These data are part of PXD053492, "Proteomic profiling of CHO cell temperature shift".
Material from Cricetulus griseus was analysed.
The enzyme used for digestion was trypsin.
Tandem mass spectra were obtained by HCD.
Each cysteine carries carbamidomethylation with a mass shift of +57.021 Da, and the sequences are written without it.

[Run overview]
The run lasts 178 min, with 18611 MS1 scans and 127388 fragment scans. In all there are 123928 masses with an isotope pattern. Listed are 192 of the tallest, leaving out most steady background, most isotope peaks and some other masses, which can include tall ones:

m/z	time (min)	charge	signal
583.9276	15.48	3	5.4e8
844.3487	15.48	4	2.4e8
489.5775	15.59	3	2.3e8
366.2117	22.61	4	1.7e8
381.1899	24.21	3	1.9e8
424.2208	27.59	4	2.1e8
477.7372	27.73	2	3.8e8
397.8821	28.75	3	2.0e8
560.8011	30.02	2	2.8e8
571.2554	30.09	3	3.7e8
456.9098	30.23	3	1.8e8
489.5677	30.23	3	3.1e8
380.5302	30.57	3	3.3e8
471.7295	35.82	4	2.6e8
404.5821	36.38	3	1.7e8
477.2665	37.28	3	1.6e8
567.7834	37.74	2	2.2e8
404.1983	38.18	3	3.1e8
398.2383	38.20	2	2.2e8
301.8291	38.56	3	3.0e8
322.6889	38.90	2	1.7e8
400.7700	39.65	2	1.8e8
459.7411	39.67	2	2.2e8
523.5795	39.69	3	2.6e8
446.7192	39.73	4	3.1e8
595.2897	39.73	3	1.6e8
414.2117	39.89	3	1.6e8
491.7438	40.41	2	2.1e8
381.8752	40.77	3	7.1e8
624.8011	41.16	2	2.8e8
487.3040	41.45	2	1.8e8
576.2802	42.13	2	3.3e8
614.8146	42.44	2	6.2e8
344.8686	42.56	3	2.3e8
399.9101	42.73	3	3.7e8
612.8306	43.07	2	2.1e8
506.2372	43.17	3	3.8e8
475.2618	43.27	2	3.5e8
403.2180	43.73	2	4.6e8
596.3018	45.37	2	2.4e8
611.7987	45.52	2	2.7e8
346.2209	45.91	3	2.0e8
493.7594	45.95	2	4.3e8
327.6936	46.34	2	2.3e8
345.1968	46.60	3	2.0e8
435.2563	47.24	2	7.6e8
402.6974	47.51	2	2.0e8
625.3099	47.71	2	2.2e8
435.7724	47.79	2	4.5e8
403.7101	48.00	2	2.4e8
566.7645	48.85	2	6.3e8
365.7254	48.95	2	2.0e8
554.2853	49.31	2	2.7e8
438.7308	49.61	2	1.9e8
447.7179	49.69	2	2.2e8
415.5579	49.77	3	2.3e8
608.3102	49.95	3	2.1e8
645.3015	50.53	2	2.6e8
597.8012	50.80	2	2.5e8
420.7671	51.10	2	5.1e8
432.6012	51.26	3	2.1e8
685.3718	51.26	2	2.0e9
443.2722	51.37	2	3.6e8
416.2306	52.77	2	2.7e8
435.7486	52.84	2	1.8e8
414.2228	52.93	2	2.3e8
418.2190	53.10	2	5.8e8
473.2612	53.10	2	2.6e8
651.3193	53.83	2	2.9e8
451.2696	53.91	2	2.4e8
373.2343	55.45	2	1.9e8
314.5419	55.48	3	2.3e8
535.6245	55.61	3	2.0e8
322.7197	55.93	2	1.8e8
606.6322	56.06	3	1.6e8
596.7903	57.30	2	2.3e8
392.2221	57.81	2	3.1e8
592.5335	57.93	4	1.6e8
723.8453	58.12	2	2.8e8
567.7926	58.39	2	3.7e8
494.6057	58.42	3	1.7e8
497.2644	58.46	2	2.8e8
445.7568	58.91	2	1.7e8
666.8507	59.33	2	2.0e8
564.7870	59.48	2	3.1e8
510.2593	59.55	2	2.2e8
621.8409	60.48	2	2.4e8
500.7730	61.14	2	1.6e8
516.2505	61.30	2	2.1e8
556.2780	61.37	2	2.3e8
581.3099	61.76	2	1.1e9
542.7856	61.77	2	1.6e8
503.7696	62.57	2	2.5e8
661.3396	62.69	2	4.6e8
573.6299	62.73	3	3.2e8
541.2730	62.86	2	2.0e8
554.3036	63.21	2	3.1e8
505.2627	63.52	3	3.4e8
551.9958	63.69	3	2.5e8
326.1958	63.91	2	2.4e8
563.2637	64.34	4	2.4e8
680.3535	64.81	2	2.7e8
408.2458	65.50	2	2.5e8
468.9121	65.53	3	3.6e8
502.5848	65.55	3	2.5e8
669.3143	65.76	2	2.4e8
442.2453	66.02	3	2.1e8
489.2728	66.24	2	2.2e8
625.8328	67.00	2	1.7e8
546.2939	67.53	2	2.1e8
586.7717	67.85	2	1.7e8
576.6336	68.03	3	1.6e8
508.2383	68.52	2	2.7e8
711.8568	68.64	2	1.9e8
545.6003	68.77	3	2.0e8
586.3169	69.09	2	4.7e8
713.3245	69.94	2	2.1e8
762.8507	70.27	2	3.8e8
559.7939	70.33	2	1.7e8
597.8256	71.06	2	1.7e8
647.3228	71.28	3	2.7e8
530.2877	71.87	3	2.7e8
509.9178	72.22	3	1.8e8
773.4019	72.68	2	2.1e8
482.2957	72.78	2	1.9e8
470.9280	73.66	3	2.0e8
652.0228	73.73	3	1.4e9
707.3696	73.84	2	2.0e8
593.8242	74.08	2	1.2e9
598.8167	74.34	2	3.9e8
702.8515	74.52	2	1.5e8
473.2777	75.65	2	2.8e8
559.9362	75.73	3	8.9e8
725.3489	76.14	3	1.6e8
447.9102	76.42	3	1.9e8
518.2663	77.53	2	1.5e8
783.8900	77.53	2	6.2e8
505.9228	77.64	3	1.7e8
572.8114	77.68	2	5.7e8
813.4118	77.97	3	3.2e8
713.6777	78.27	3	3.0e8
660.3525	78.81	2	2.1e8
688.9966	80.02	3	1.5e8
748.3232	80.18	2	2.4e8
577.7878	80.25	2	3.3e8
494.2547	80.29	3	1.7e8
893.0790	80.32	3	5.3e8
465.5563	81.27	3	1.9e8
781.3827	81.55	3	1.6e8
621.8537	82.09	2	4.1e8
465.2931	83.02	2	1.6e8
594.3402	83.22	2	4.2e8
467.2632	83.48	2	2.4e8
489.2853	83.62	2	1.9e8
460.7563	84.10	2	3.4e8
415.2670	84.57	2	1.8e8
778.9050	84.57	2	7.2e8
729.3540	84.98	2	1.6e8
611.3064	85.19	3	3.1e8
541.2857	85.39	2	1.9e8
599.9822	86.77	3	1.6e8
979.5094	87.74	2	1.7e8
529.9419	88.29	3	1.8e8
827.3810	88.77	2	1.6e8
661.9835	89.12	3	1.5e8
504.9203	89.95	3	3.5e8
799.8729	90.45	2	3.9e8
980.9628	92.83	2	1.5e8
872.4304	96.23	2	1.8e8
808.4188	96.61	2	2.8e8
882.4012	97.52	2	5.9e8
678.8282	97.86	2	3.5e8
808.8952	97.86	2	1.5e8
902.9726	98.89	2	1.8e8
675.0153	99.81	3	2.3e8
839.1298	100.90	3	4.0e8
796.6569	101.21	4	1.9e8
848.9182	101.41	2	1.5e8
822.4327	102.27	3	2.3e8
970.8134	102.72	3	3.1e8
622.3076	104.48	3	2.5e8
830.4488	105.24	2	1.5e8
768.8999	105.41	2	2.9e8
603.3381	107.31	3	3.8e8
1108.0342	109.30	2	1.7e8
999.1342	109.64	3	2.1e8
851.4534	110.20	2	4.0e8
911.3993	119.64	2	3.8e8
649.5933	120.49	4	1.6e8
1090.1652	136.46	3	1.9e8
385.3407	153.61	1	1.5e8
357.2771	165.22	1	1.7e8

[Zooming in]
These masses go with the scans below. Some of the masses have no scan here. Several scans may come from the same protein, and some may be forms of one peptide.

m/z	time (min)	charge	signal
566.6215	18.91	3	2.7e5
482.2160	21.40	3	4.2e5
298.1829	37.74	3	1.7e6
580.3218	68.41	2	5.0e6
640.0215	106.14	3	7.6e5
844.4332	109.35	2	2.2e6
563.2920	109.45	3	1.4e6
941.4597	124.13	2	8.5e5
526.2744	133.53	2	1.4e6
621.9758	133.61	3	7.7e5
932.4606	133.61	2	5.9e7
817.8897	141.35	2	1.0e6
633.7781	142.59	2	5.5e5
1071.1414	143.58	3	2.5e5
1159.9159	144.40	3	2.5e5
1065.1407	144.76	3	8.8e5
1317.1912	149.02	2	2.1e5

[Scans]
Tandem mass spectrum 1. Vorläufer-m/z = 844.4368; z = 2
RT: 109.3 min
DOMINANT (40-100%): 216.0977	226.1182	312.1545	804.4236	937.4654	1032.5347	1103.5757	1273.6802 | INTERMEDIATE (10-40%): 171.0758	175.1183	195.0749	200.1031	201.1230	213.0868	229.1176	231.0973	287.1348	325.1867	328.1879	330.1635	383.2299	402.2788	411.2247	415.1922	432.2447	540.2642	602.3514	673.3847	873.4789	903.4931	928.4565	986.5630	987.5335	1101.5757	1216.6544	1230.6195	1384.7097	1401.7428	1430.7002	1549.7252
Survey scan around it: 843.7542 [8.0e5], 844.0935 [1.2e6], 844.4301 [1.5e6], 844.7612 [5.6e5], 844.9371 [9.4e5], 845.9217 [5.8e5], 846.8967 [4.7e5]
Best hit: SGAAQGLAEVMAGLGVEK - 0.99
Protein: Stalled ribosome sensor GCN1 (Gcn1, A0A8C2LJ24)
Interpreted peaks: int(AQ) at 200.10 | int(EV-CO) at 201.12 | b(3) at 216.10 | int(EV) at 229.12 | b(4) at 287.13 | b(5) at 415.19 | y(4) at 432.24 | y(6) at 602.35 | y(7) at 673.38 | y(8) at 804.42 | y(9) at 903.49 | y(10) at 1032.53 | y(11) at 1103.58 | y(12) at 1216.65 | y(13) at 1273.68 | y(14)-NH3 at 1384.71 | y(14) at 1401.74

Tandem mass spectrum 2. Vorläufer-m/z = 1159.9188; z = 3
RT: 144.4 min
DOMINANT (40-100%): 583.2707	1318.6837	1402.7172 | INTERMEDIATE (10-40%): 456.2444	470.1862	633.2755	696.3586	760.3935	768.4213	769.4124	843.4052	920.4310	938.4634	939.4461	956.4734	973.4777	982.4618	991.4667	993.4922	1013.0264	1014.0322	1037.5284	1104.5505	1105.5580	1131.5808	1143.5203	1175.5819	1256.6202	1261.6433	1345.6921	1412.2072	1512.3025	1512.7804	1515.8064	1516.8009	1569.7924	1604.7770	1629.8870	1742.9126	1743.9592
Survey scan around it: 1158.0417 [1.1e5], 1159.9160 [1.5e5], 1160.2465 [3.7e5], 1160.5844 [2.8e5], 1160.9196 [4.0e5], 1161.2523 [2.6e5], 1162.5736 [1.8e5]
Best hit: LDLNSDGQLDFQEFLNLIGGLALACHESFLK - 0.90
Protein: Protein S100 (H671_1g3381, A0A061II04)
Interpreted peaks: b(4) at 456.24 | y(6) at 760.39 | y(7) at 920.43 | b(9)-H2O at 938.46 | b(9)-NH3 at 939.45 | b(9) at 956.47 | y(8) at 991.47 | y(9) at 1104.55 | y(9) 13C at 1105.56 | y(10) at 1175.58 | y(22)^2+ at 1261.64 | y(12) at 1345.69 | y(13) at 1402.72 | y(14) at 1515.81 | y(14) 13C at 1516.80 | y(16) at 1742.91

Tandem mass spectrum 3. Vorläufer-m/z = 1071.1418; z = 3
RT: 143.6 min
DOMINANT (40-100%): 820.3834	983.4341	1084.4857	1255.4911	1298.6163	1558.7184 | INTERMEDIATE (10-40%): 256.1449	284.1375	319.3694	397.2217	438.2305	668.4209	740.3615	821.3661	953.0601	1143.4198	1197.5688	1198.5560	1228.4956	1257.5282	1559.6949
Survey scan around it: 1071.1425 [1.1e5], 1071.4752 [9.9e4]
Best hit: GM(+15.99)GESCFEDLLPWLMETLTYEQSSVDR as its M+2 isotope - 0.85
Protein: Stalled ribosome sensor GCN1 (Gcn1, A0A8C2LJ24)
Interpreted peaks: int(PW-CO) at 256.14 | int(PW) at 284.14 | int(LPW) at 397.22 | y(7) at 820.38 | y(8) at 983.43 | y(9) at 1084.49 | y(10) at 1197.57 | b(11) at 1255.49 | y(11) at 1298.62

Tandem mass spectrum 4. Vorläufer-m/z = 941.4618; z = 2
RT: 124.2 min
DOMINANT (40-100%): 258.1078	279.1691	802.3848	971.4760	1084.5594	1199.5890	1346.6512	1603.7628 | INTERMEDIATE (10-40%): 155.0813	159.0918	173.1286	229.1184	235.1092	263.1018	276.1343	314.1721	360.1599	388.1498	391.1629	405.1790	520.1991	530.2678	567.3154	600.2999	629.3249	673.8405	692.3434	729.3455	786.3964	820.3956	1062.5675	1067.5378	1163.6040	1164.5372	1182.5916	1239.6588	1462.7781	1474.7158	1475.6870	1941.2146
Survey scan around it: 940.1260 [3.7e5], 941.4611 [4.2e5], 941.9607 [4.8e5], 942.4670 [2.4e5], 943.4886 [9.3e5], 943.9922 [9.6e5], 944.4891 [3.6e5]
Best hit: KLDLNSDGQLDFQEFL - 0.90
Protein: Protein S100 (H671_1g3381, A0A061II04)
Interpreted peaks: int(LD) at 229.12 | int(DF-CO) at 235.11 | int(QE) at 258.11 | int(DF) at 263.10 | int(FQ) at 276.13 | y(2) at 279.17 | int(DFQ) at 391.16 | int(FQE) at 405.18 | b(5)-NH3 at 567.32 | b(11)^2+ at 600.30 | b(12)^2+ at 673.84 | b(13)-NH3^2+ at 729.35 | b(7) at 786.40 | b(14)^2+ at 802.38 | b(9) at 971.48 | b(10)-NH3 at 1067.54 | b(10) at 1084.56 | b(11) at 1199.59 | b(12) at 1346.65 | b(13) at 1474.72 | b(14) at 1603.76

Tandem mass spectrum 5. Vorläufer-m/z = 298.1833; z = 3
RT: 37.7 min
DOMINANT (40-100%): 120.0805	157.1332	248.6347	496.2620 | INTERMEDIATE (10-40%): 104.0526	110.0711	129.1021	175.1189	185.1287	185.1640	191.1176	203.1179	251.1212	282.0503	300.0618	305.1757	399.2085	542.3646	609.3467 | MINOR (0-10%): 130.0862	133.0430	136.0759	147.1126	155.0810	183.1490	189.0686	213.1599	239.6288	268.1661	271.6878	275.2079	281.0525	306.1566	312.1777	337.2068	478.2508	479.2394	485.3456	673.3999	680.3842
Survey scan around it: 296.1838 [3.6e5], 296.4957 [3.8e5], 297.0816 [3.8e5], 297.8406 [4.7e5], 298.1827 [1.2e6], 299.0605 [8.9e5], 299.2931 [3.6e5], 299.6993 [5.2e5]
Best hit: VLALPSHR - 0.99
Protein: RNA-binding protein 28 (Rbm28, A0A3L7IIC6)
Interpreted peaks: Imm-H at 110.07 | int(LA-CO) at 157.13 | y(1) at 175.12 | int(LA) at 185.13 | a(2) at 185.16 | b(2) at 213.16 | y(4)-H2O^2+ at 239.63 | y(4)^2+ at 248.63 | y(5)^2+ at 305.18 | y(2) at 312.18 | y(3) at 399.21 | y(4)-H2O at 478.25 | y(4)-NH3 at 479.24 | y(4) at 496.26 | y(5) at 609.35 | y(6) at 680.38

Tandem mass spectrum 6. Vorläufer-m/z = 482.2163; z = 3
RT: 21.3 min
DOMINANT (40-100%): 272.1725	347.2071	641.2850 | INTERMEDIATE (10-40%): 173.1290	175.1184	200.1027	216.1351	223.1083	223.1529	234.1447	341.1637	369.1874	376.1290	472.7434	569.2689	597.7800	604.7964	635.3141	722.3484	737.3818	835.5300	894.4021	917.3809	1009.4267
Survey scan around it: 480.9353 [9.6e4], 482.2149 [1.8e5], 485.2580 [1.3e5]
Best hit: YSGKDGN(+0.98)SCQLSK - 0.95
Protein: Protein S100 (H671_1g3381, A0A061II04)
Interpreted peaks: y(2)-H2O at 216.14 | a(2) at 223.11 | y(2) at 234.14 | int(SCQ) at 376.13 | y(10)^2+ at 569.27 | y(11)^2+ at 597.78 | y(5) at 635.31 | y(12)^2+ at 641.29 | y(6) at 722.35 | y(8) at 894.40 | y(9) at 1009.43

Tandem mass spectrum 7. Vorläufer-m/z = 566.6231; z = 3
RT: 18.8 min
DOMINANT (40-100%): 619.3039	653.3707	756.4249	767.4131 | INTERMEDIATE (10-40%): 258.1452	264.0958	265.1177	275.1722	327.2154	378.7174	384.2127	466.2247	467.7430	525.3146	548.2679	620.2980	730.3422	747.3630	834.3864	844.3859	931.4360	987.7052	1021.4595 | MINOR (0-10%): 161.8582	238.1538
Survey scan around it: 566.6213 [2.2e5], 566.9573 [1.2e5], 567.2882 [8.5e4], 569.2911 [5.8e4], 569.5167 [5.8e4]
Best hit: AVRPTQNPSQASGEQK - 0.99
Protein: RNA-binding protein 28 (Rbm28, A0A3L7IIC6)
Interpreted peaks: y(2)-NH3 at 258.15 | y(2) at 275.17 | b(3) at 327.22 | b(7)^2+ at 384.21 | y(9)^2+ at 466.22 | b(9)-NH3^2+ at 467.74 | b(5) at 525.31 | y(5) at 548.27 | y(6) at 619.30 | b(6) at 653.37 | y(7)-NH3 at 730.34 | y(7) at 747.36 | b(7) at 767.41 | y(8) at 834.39 | y(9) at 931.44

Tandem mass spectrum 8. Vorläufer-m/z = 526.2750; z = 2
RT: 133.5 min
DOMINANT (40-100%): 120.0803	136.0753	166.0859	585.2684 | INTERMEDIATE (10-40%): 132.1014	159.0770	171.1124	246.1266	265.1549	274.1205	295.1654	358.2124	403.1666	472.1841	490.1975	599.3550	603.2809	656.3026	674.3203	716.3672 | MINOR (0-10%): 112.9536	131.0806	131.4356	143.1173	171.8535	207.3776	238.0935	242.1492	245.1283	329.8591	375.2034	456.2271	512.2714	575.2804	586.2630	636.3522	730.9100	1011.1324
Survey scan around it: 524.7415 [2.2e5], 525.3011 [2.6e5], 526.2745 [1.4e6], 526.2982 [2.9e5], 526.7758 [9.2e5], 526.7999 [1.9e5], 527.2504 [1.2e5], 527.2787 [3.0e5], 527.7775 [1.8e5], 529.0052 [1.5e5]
Best hit: CIESLIAVF - 0.99
Protein: Protein S100 (H671_1g3381, A0A061II04)
Interpreted peaks: Imm-F at 120.08 | int(AV-CO) at 143.12 | y(1) at 166.09 | int(AV) at 171.11 | a(2) at 246.13 | y(2) at 265.15 | b(2) at 274.12 | b(3) at 403.17 | b(4)-H2O at 472.18 | b(4) at 490.20 | b(5)-H2O at 585.27 | b(5) at 603.28 | b(6) at 716.37

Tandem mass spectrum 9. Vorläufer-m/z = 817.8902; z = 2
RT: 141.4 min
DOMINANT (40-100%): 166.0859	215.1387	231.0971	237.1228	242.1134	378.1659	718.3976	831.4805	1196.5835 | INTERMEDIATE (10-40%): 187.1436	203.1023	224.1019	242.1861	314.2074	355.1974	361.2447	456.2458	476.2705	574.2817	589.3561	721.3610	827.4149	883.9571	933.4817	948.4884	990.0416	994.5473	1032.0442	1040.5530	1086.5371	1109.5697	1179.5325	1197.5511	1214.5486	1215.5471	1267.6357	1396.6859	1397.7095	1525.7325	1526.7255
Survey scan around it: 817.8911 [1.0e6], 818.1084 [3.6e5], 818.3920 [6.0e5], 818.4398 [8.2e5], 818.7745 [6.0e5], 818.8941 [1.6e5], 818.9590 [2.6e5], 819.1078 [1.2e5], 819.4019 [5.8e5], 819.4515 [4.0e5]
Best hit: TEFLTFMNTELAAF - 0.90
Protein: Protein S100 (H671_1g3381, A0A061II04)
Interpreted peaks: y(1) at 166.09 | a(2) at 203.10 | b(2) at 231.10 | y(2) at 237.12 | b(3) at 378.17 | b(5)-H2O at 574.28 | b(6)-H2O at 721.36 | b(10) at 1214.55 | b(10) 13C at 1215.55

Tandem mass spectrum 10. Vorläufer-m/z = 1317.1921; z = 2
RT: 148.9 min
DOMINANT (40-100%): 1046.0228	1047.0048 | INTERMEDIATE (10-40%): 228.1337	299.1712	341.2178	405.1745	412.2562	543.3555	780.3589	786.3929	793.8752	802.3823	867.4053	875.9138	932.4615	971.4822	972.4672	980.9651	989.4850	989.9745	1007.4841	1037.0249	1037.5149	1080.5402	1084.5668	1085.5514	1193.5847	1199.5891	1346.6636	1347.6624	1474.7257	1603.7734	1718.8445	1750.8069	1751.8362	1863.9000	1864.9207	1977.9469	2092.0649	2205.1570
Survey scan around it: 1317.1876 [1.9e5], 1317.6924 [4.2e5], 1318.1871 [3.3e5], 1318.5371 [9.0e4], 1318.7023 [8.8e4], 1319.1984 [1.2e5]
Relative to scan 4, this peptide measures about 751.46 Da heavier. Recurring here: that scan's b(7), b(9), b(10), b(11), b(12), b(13), b(14) and b(14)^2+.
Best hit: KLDLNSDGQLDFQEFLNLIGGLAL - 0.90
Protein: Protein S100 (H671_1g3381, A0A061II04)
Interpreted peaks: int(LN) at 228.13 | int(GQL) at 299.17 | int(LNL) at 341.22 | int(FQE) at 405.17 | y(6) at 543.36 | b(7) at 786.39 | b(14)-NH3^2+ at 793.88 | b(14)^2+ at 802.38 | b(15)-NH3^2+ at 867.41 | b(15)^2+ at 875.91 | b(16)^2+ at 932.46 | b(9) at 971.48 | b(17)-NH3^2+ at 980.97 | b(17)^2+ at 989.49 | b(18)-H2O^2+ at 1037.02 | b(18)-NH3^2+ at 1037.51 | b(18)^2+ at 1046.02 | b(10) at 1084.57 | b(11) at 1199.59 | b(12) at 1346.66 | b(12) 13C at 1347.66 | b(13) at 1474.73 | b(14) at 1603.77 | b(15) at 1750.81 | b(16) at 1863.90 | b(17) at 1977.95

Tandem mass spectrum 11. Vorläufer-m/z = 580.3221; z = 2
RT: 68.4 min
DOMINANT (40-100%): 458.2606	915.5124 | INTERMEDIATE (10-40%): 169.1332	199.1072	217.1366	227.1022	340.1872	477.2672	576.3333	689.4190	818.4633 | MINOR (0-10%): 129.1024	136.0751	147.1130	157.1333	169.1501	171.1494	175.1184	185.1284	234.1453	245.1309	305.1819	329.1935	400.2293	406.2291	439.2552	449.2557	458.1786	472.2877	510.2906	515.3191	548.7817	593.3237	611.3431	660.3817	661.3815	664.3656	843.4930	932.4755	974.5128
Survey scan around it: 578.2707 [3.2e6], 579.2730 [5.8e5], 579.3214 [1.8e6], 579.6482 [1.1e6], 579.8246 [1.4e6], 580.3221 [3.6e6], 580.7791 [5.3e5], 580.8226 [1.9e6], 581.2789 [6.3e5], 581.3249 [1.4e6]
Best hit: LMPEIVATASK - 0.99
Protein: Stalled ribosome sensor GCN1 (Gcn1, A0A8C2LJ24)
Interpreted peaks: y(1)-H2O at 129.10 | y(1) at 147.11 | int(PE-CO) at 199.11 | a(2) at 217.14 | int(PE) at 227.10 | y(2) at 234.15 | b(2) at 245.13 | y(3) at 305.18 | int(PEI) at 340.19 | y(4) at 406.23 | int(PEIV) at 439.26 | y(9)-H2O^2+ at 449.26 | y(9)^2+ at 458.26 | y(5) at 477.27 | int(PEIVA) at 510.29 | y(6) at 576.33 | int(PEIVAT) at 611.34 | y(7) at 689.42 | y(8) at 818.46 | y(9) at 915.51

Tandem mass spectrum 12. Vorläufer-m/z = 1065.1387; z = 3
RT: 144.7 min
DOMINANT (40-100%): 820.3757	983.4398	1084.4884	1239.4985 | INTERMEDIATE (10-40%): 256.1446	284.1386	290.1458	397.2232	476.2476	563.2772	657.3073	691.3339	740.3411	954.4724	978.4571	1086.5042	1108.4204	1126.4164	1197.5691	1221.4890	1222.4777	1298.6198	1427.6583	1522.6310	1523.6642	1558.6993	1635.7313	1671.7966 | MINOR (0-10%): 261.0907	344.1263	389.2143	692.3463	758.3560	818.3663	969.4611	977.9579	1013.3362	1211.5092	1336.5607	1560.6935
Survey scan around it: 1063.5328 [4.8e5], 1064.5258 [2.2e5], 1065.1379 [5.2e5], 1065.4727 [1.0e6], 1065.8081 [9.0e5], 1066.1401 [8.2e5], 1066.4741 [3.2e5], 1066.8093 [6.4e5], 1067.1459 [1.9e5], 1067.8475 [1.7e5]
Best hit: GMGESCFEDLLPWLMETLTYEQSSVDR - 0.99
Protein: Stalled ribosome sensor GCN1 (Gcn1, A0A8C2LJ24)
Interpreted peaks: int(PW-CO) at 256.14 | int(ME) at 261.09 | int(PW) at 284.14 | y(2) at 290.15 | y(3) at 389.21 | int(LPW) at 397.22 | y(4) at 476.25 | y(5) at 563.28 | int(PWLME) at 657.31 | y(6) at 691.33 | int(PWLMET) at 758.36 | y(7) at 820.38 | y(16)-NH3^2+ at 969.46 | y(16)^2+ at 977.96 | y(16)^2+ 13C at 978.46 | y(8) at 983.44 | b(9) at 1013.34 | y(9) at 1084.49 | b(10)-H2O at 1108.42 | b(10) at 1126.42 | y(10) at 1197.57 | a(11) at 1211.51 | b(11)-H2O at 1221.49 | b(11) at 1239.50 | y(11) at 1298.62 | b(12) at 1336.56 | y(12) at 1427.66 | b(13) at 1522.63 | y(13) at 1558.70 | b(14) at 1635.73 | y(14) at 1671.80

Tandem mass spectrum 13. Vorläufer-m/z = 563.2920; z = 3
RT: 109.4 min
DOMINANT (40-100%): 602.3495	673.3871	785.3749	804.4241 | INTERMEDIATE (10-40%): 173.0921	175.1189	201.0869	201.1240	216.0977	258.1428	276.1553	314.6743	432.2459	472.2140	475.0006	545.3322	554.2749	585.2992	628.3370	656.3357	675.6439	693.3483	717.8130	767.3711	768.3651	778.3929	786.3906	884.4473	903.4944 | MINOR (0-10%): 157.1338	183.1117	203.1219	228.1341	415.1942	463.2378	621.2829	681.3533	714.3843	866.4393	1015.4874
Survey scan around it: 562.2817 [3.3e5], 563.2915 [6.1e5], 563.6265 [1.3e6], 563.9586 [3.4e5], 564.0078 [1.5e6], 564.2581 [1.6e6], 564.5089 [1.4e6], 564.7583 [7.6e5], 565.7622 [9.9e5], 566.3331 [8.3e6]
Same neutral mass as scan 1, in a different charge state and at about the same time. The peaks in common include that scan's b(3), b(5), y(4), y(6), y(7), y(8) and y(9).
Best hit: SGAAQGLAEVMAGLGVEK - 0.99
Protein: Stalled ribosome sensor GCN1 (Gcn1, A0A8C2LJ24)
Interpreted peaks: int(AE-CO) at 173.09 | int(AE) at 201.09 | b(3) at 216.10 | int(GLG) at 228.13 | y(2)-H2O at 258.14 | y(2) at 276.16 | b(5) at 415.19 | y(4) at 432.25 | b(6) at 472.21 | y(5) at 545.33 | b(7) at 585.30 | y(6) at 602.35 | y(13)-H2O^2+ at 628.34 | b(8) at 656.34 | y(7) at 673.39 | b(9)-H2O at 767.37 | b(9) at 785.37 | y(8) at 804.42 | b(10)-H2O at 866.44 | b(10) at 884.45 | y(9) at 903.49 | b(11) at 1015.49

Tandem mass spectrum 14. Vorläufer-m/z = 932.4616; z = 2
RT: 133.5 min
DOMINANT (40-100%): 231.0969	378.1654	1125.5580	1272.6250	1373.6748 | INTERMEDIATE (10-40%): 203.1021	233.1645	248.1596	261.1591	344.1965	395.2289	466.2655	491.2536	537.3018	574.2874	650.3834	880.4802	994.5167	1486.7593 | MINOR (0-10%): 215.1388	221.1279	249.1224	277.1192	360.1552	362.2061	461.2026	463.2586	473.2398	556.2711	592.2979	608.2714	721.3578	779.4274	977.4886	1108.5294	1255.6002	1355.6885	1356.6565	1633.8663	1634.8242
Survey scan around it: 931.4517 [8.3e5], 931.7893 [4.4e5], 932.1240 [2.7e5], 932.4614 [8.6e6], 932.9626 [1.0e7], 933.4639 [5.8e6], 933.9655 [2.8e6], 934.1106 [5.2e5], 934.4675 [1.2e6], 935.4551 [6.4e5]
Relative to scan 9, this peptide measures about 229.14 Da heavier. The peaks in common include scan 9's b(2) and b(3). Moved by the same mass: scan 9's y(1) to 395.23 (y(3) here), y(2) to 466.27 (y(4) here).
Best hit: TEFLTFMNTELAAFTK - 0.99
Protein: Protein S100 (H671_1g3381, A0A061II04)
Interpreted peaks: a(2) at 203.10 | int(LT) at 215.14 | int(TF-CO) at 221.13 | b(2) at 231.10 | int(FL-CO) at 233.16 | y(2) at 248.16 | int(TF) at 249.12 | int(FL) at 261.16 | int(EF) at 277.12 | int(FLT-H2O) at 344.20 | b(3)-H2O at 360.16 | int(FLT) at 362.21 | b(3) at 378.17 | y(3) at 395.23 | y(4) at 466.27 | b(4)-H2O at 473.24 | b(4) at 491.25 | y(5) at 537.30 | b(5)-H2O at 574.29 | b(5) at 592.30 | y(6) at 650.38 | b(6)-H2O at 721.36 | y(7) at 779.43 | y(8) at 880.48 | y(9)-NH3 at 977.49 | y(9) at 994.52 | y(10)-NH3 at 1108.53 | y(10) at 1125.56 | y(11)-NH3 at 1255.60 | y(11) at 1272.63 | y(12)-NH3 at 1356.66 | y(12) at 1373.67 | y(13) at 1486.76

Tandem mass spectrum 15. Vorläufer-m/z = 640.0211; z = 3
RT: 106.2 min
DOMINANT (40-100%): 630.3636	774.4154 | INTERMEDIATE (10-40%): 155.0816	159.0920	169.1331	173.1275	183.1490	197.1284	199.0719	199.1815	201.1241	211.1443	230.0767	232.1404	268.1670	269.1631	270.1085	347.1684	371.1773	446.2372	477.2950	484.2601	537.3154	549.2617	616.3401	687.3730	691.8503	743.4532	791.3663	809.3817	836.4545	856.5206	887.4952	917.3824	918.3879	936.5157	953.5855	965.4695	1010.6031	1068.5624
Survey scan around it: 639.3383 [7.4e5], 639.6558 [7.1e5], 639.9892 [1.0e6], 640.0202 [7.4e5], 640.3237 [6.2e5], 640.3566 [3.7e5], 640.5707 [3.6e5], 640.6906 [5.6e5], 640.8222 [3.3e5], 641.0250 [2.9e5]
Best hit: GDKFTPYVGPIIPCILK - 0.90
Protein: Stalled ribosome sensor GCN1 (Gcn1, A0A8C2LJ24)
Interpreted peaks: int(GPI) at 268.17 | y(8)^2+ at 477.30 | int(IIPC) at 484.26 | b(5) at 549.26 | y(5) at 630.36 | y(6) at 743.45 | b(7)-H2O at 791.37 | b(7) at 809.38 | y(8) at 953.59 | b(9) at 965.47 | y(9) at 1010.60

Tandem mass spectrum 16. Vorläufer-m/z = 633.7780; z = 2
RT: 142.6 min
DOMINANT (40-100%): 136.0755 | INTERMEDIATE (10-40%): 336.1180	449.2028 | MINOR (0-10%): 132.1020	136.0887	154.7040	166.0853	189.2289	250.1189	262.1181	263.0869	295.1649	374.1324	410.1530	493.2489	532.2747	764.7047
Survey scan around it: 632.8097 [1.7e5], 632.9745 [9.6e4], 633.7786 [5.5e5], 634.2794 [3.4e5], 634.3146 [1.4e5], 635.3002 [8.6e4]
Best hit: DGYIMMFNYL - 0.80
Protein: Stalled ribosome sensor GCN1 (Gcn1, A0A8C2LJ24), if the peptide is right
Interpreted peaks: y(1) at 132.10 | Imm-Y at 136.08 | int(FN) at 262.12 | int(MM) at 263.09 | y(2) at 295.16 | b(3) at 336.12 | b(4) at 449.20

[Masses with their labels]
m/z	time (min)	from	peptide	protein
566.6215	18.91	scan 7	AVRPTQNPSQASGEQK	Rbm28
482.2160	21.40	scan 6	YSGKDGN(+0.98)SCQLSK	Protein S100 (A0A061II04)
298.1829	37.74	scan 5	VLALPSHR	Rbm28
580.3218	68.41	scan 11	LMPEIVATASK	Gcn1
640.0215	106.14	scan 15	GDKFTPYVGPIIPCILK	Gcn1
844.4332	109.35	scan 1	SGAAQGLAEVMAGLGVEK	Gcn1
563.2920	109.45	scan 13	SGAAQGLAEVMAGLGVEK	Gcn1
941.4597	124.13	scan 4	KLDLNSDGQLDFQEFL	Protein S100 (A0A061II04)
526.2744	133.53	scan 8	CIESLIAVF	Protein S100 (A0A061II04)
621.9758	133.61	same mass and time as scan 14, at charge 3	TEFLTFMNTELAAFTK	Protein S100 (A0A061II04)
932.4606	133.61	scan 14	TEFLTFMNTELAAFTK	Protein S100 (A0A061II04)
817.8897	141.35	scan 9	TEFLTFMNTELAAF	Protein S100 (A0A061II04)
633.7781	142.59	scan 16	DGYIMMFNYL (uncertain)	Gcn1, if the peptide is right
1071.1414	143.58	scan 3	GM(+15.99)GESCFEDLLPWLMETLTYEQSSVDR as its M+2 isotope	Gcn1
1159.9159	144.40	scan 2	LDLNSDGQLDFQEFLNLIGGLALACHESFLK	Protein S100 (A0A061II04)
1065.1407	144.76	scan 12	GMGESCFEDLLPWLMETLTYEQSSVDR	Gcn1
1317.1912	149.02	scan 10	KLDLNSDGQLDFQEFLNLIGGLAL	Protein S100 (A0A061II04)

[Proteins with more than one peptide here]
- Scans 1, 3, 11, 12, 13 and 15: 4 peptides of Stalled ribosome sensor GCN1 (Gcn1, A0A8C2LJ24). These scans cover residues 1688-1732, 1736-1746 and 1769-1785 of its 2672 residues. Scan 16 may belong here too.
- Scans 2, 4, 6, 8, 9, 10 and 14: 7 peptides of Protein S100 (H671_1g3381, A0A061II04). These scans cover residues 10-18, 21-49 and 69-100 of its 106 residues.
- Scans 5 and 7: 2 peptides of RNA-binding protein 28 (Rbm28, A0A3L7IIC6). These scans cover residues 644-659 and 690-697 of its 779 residues.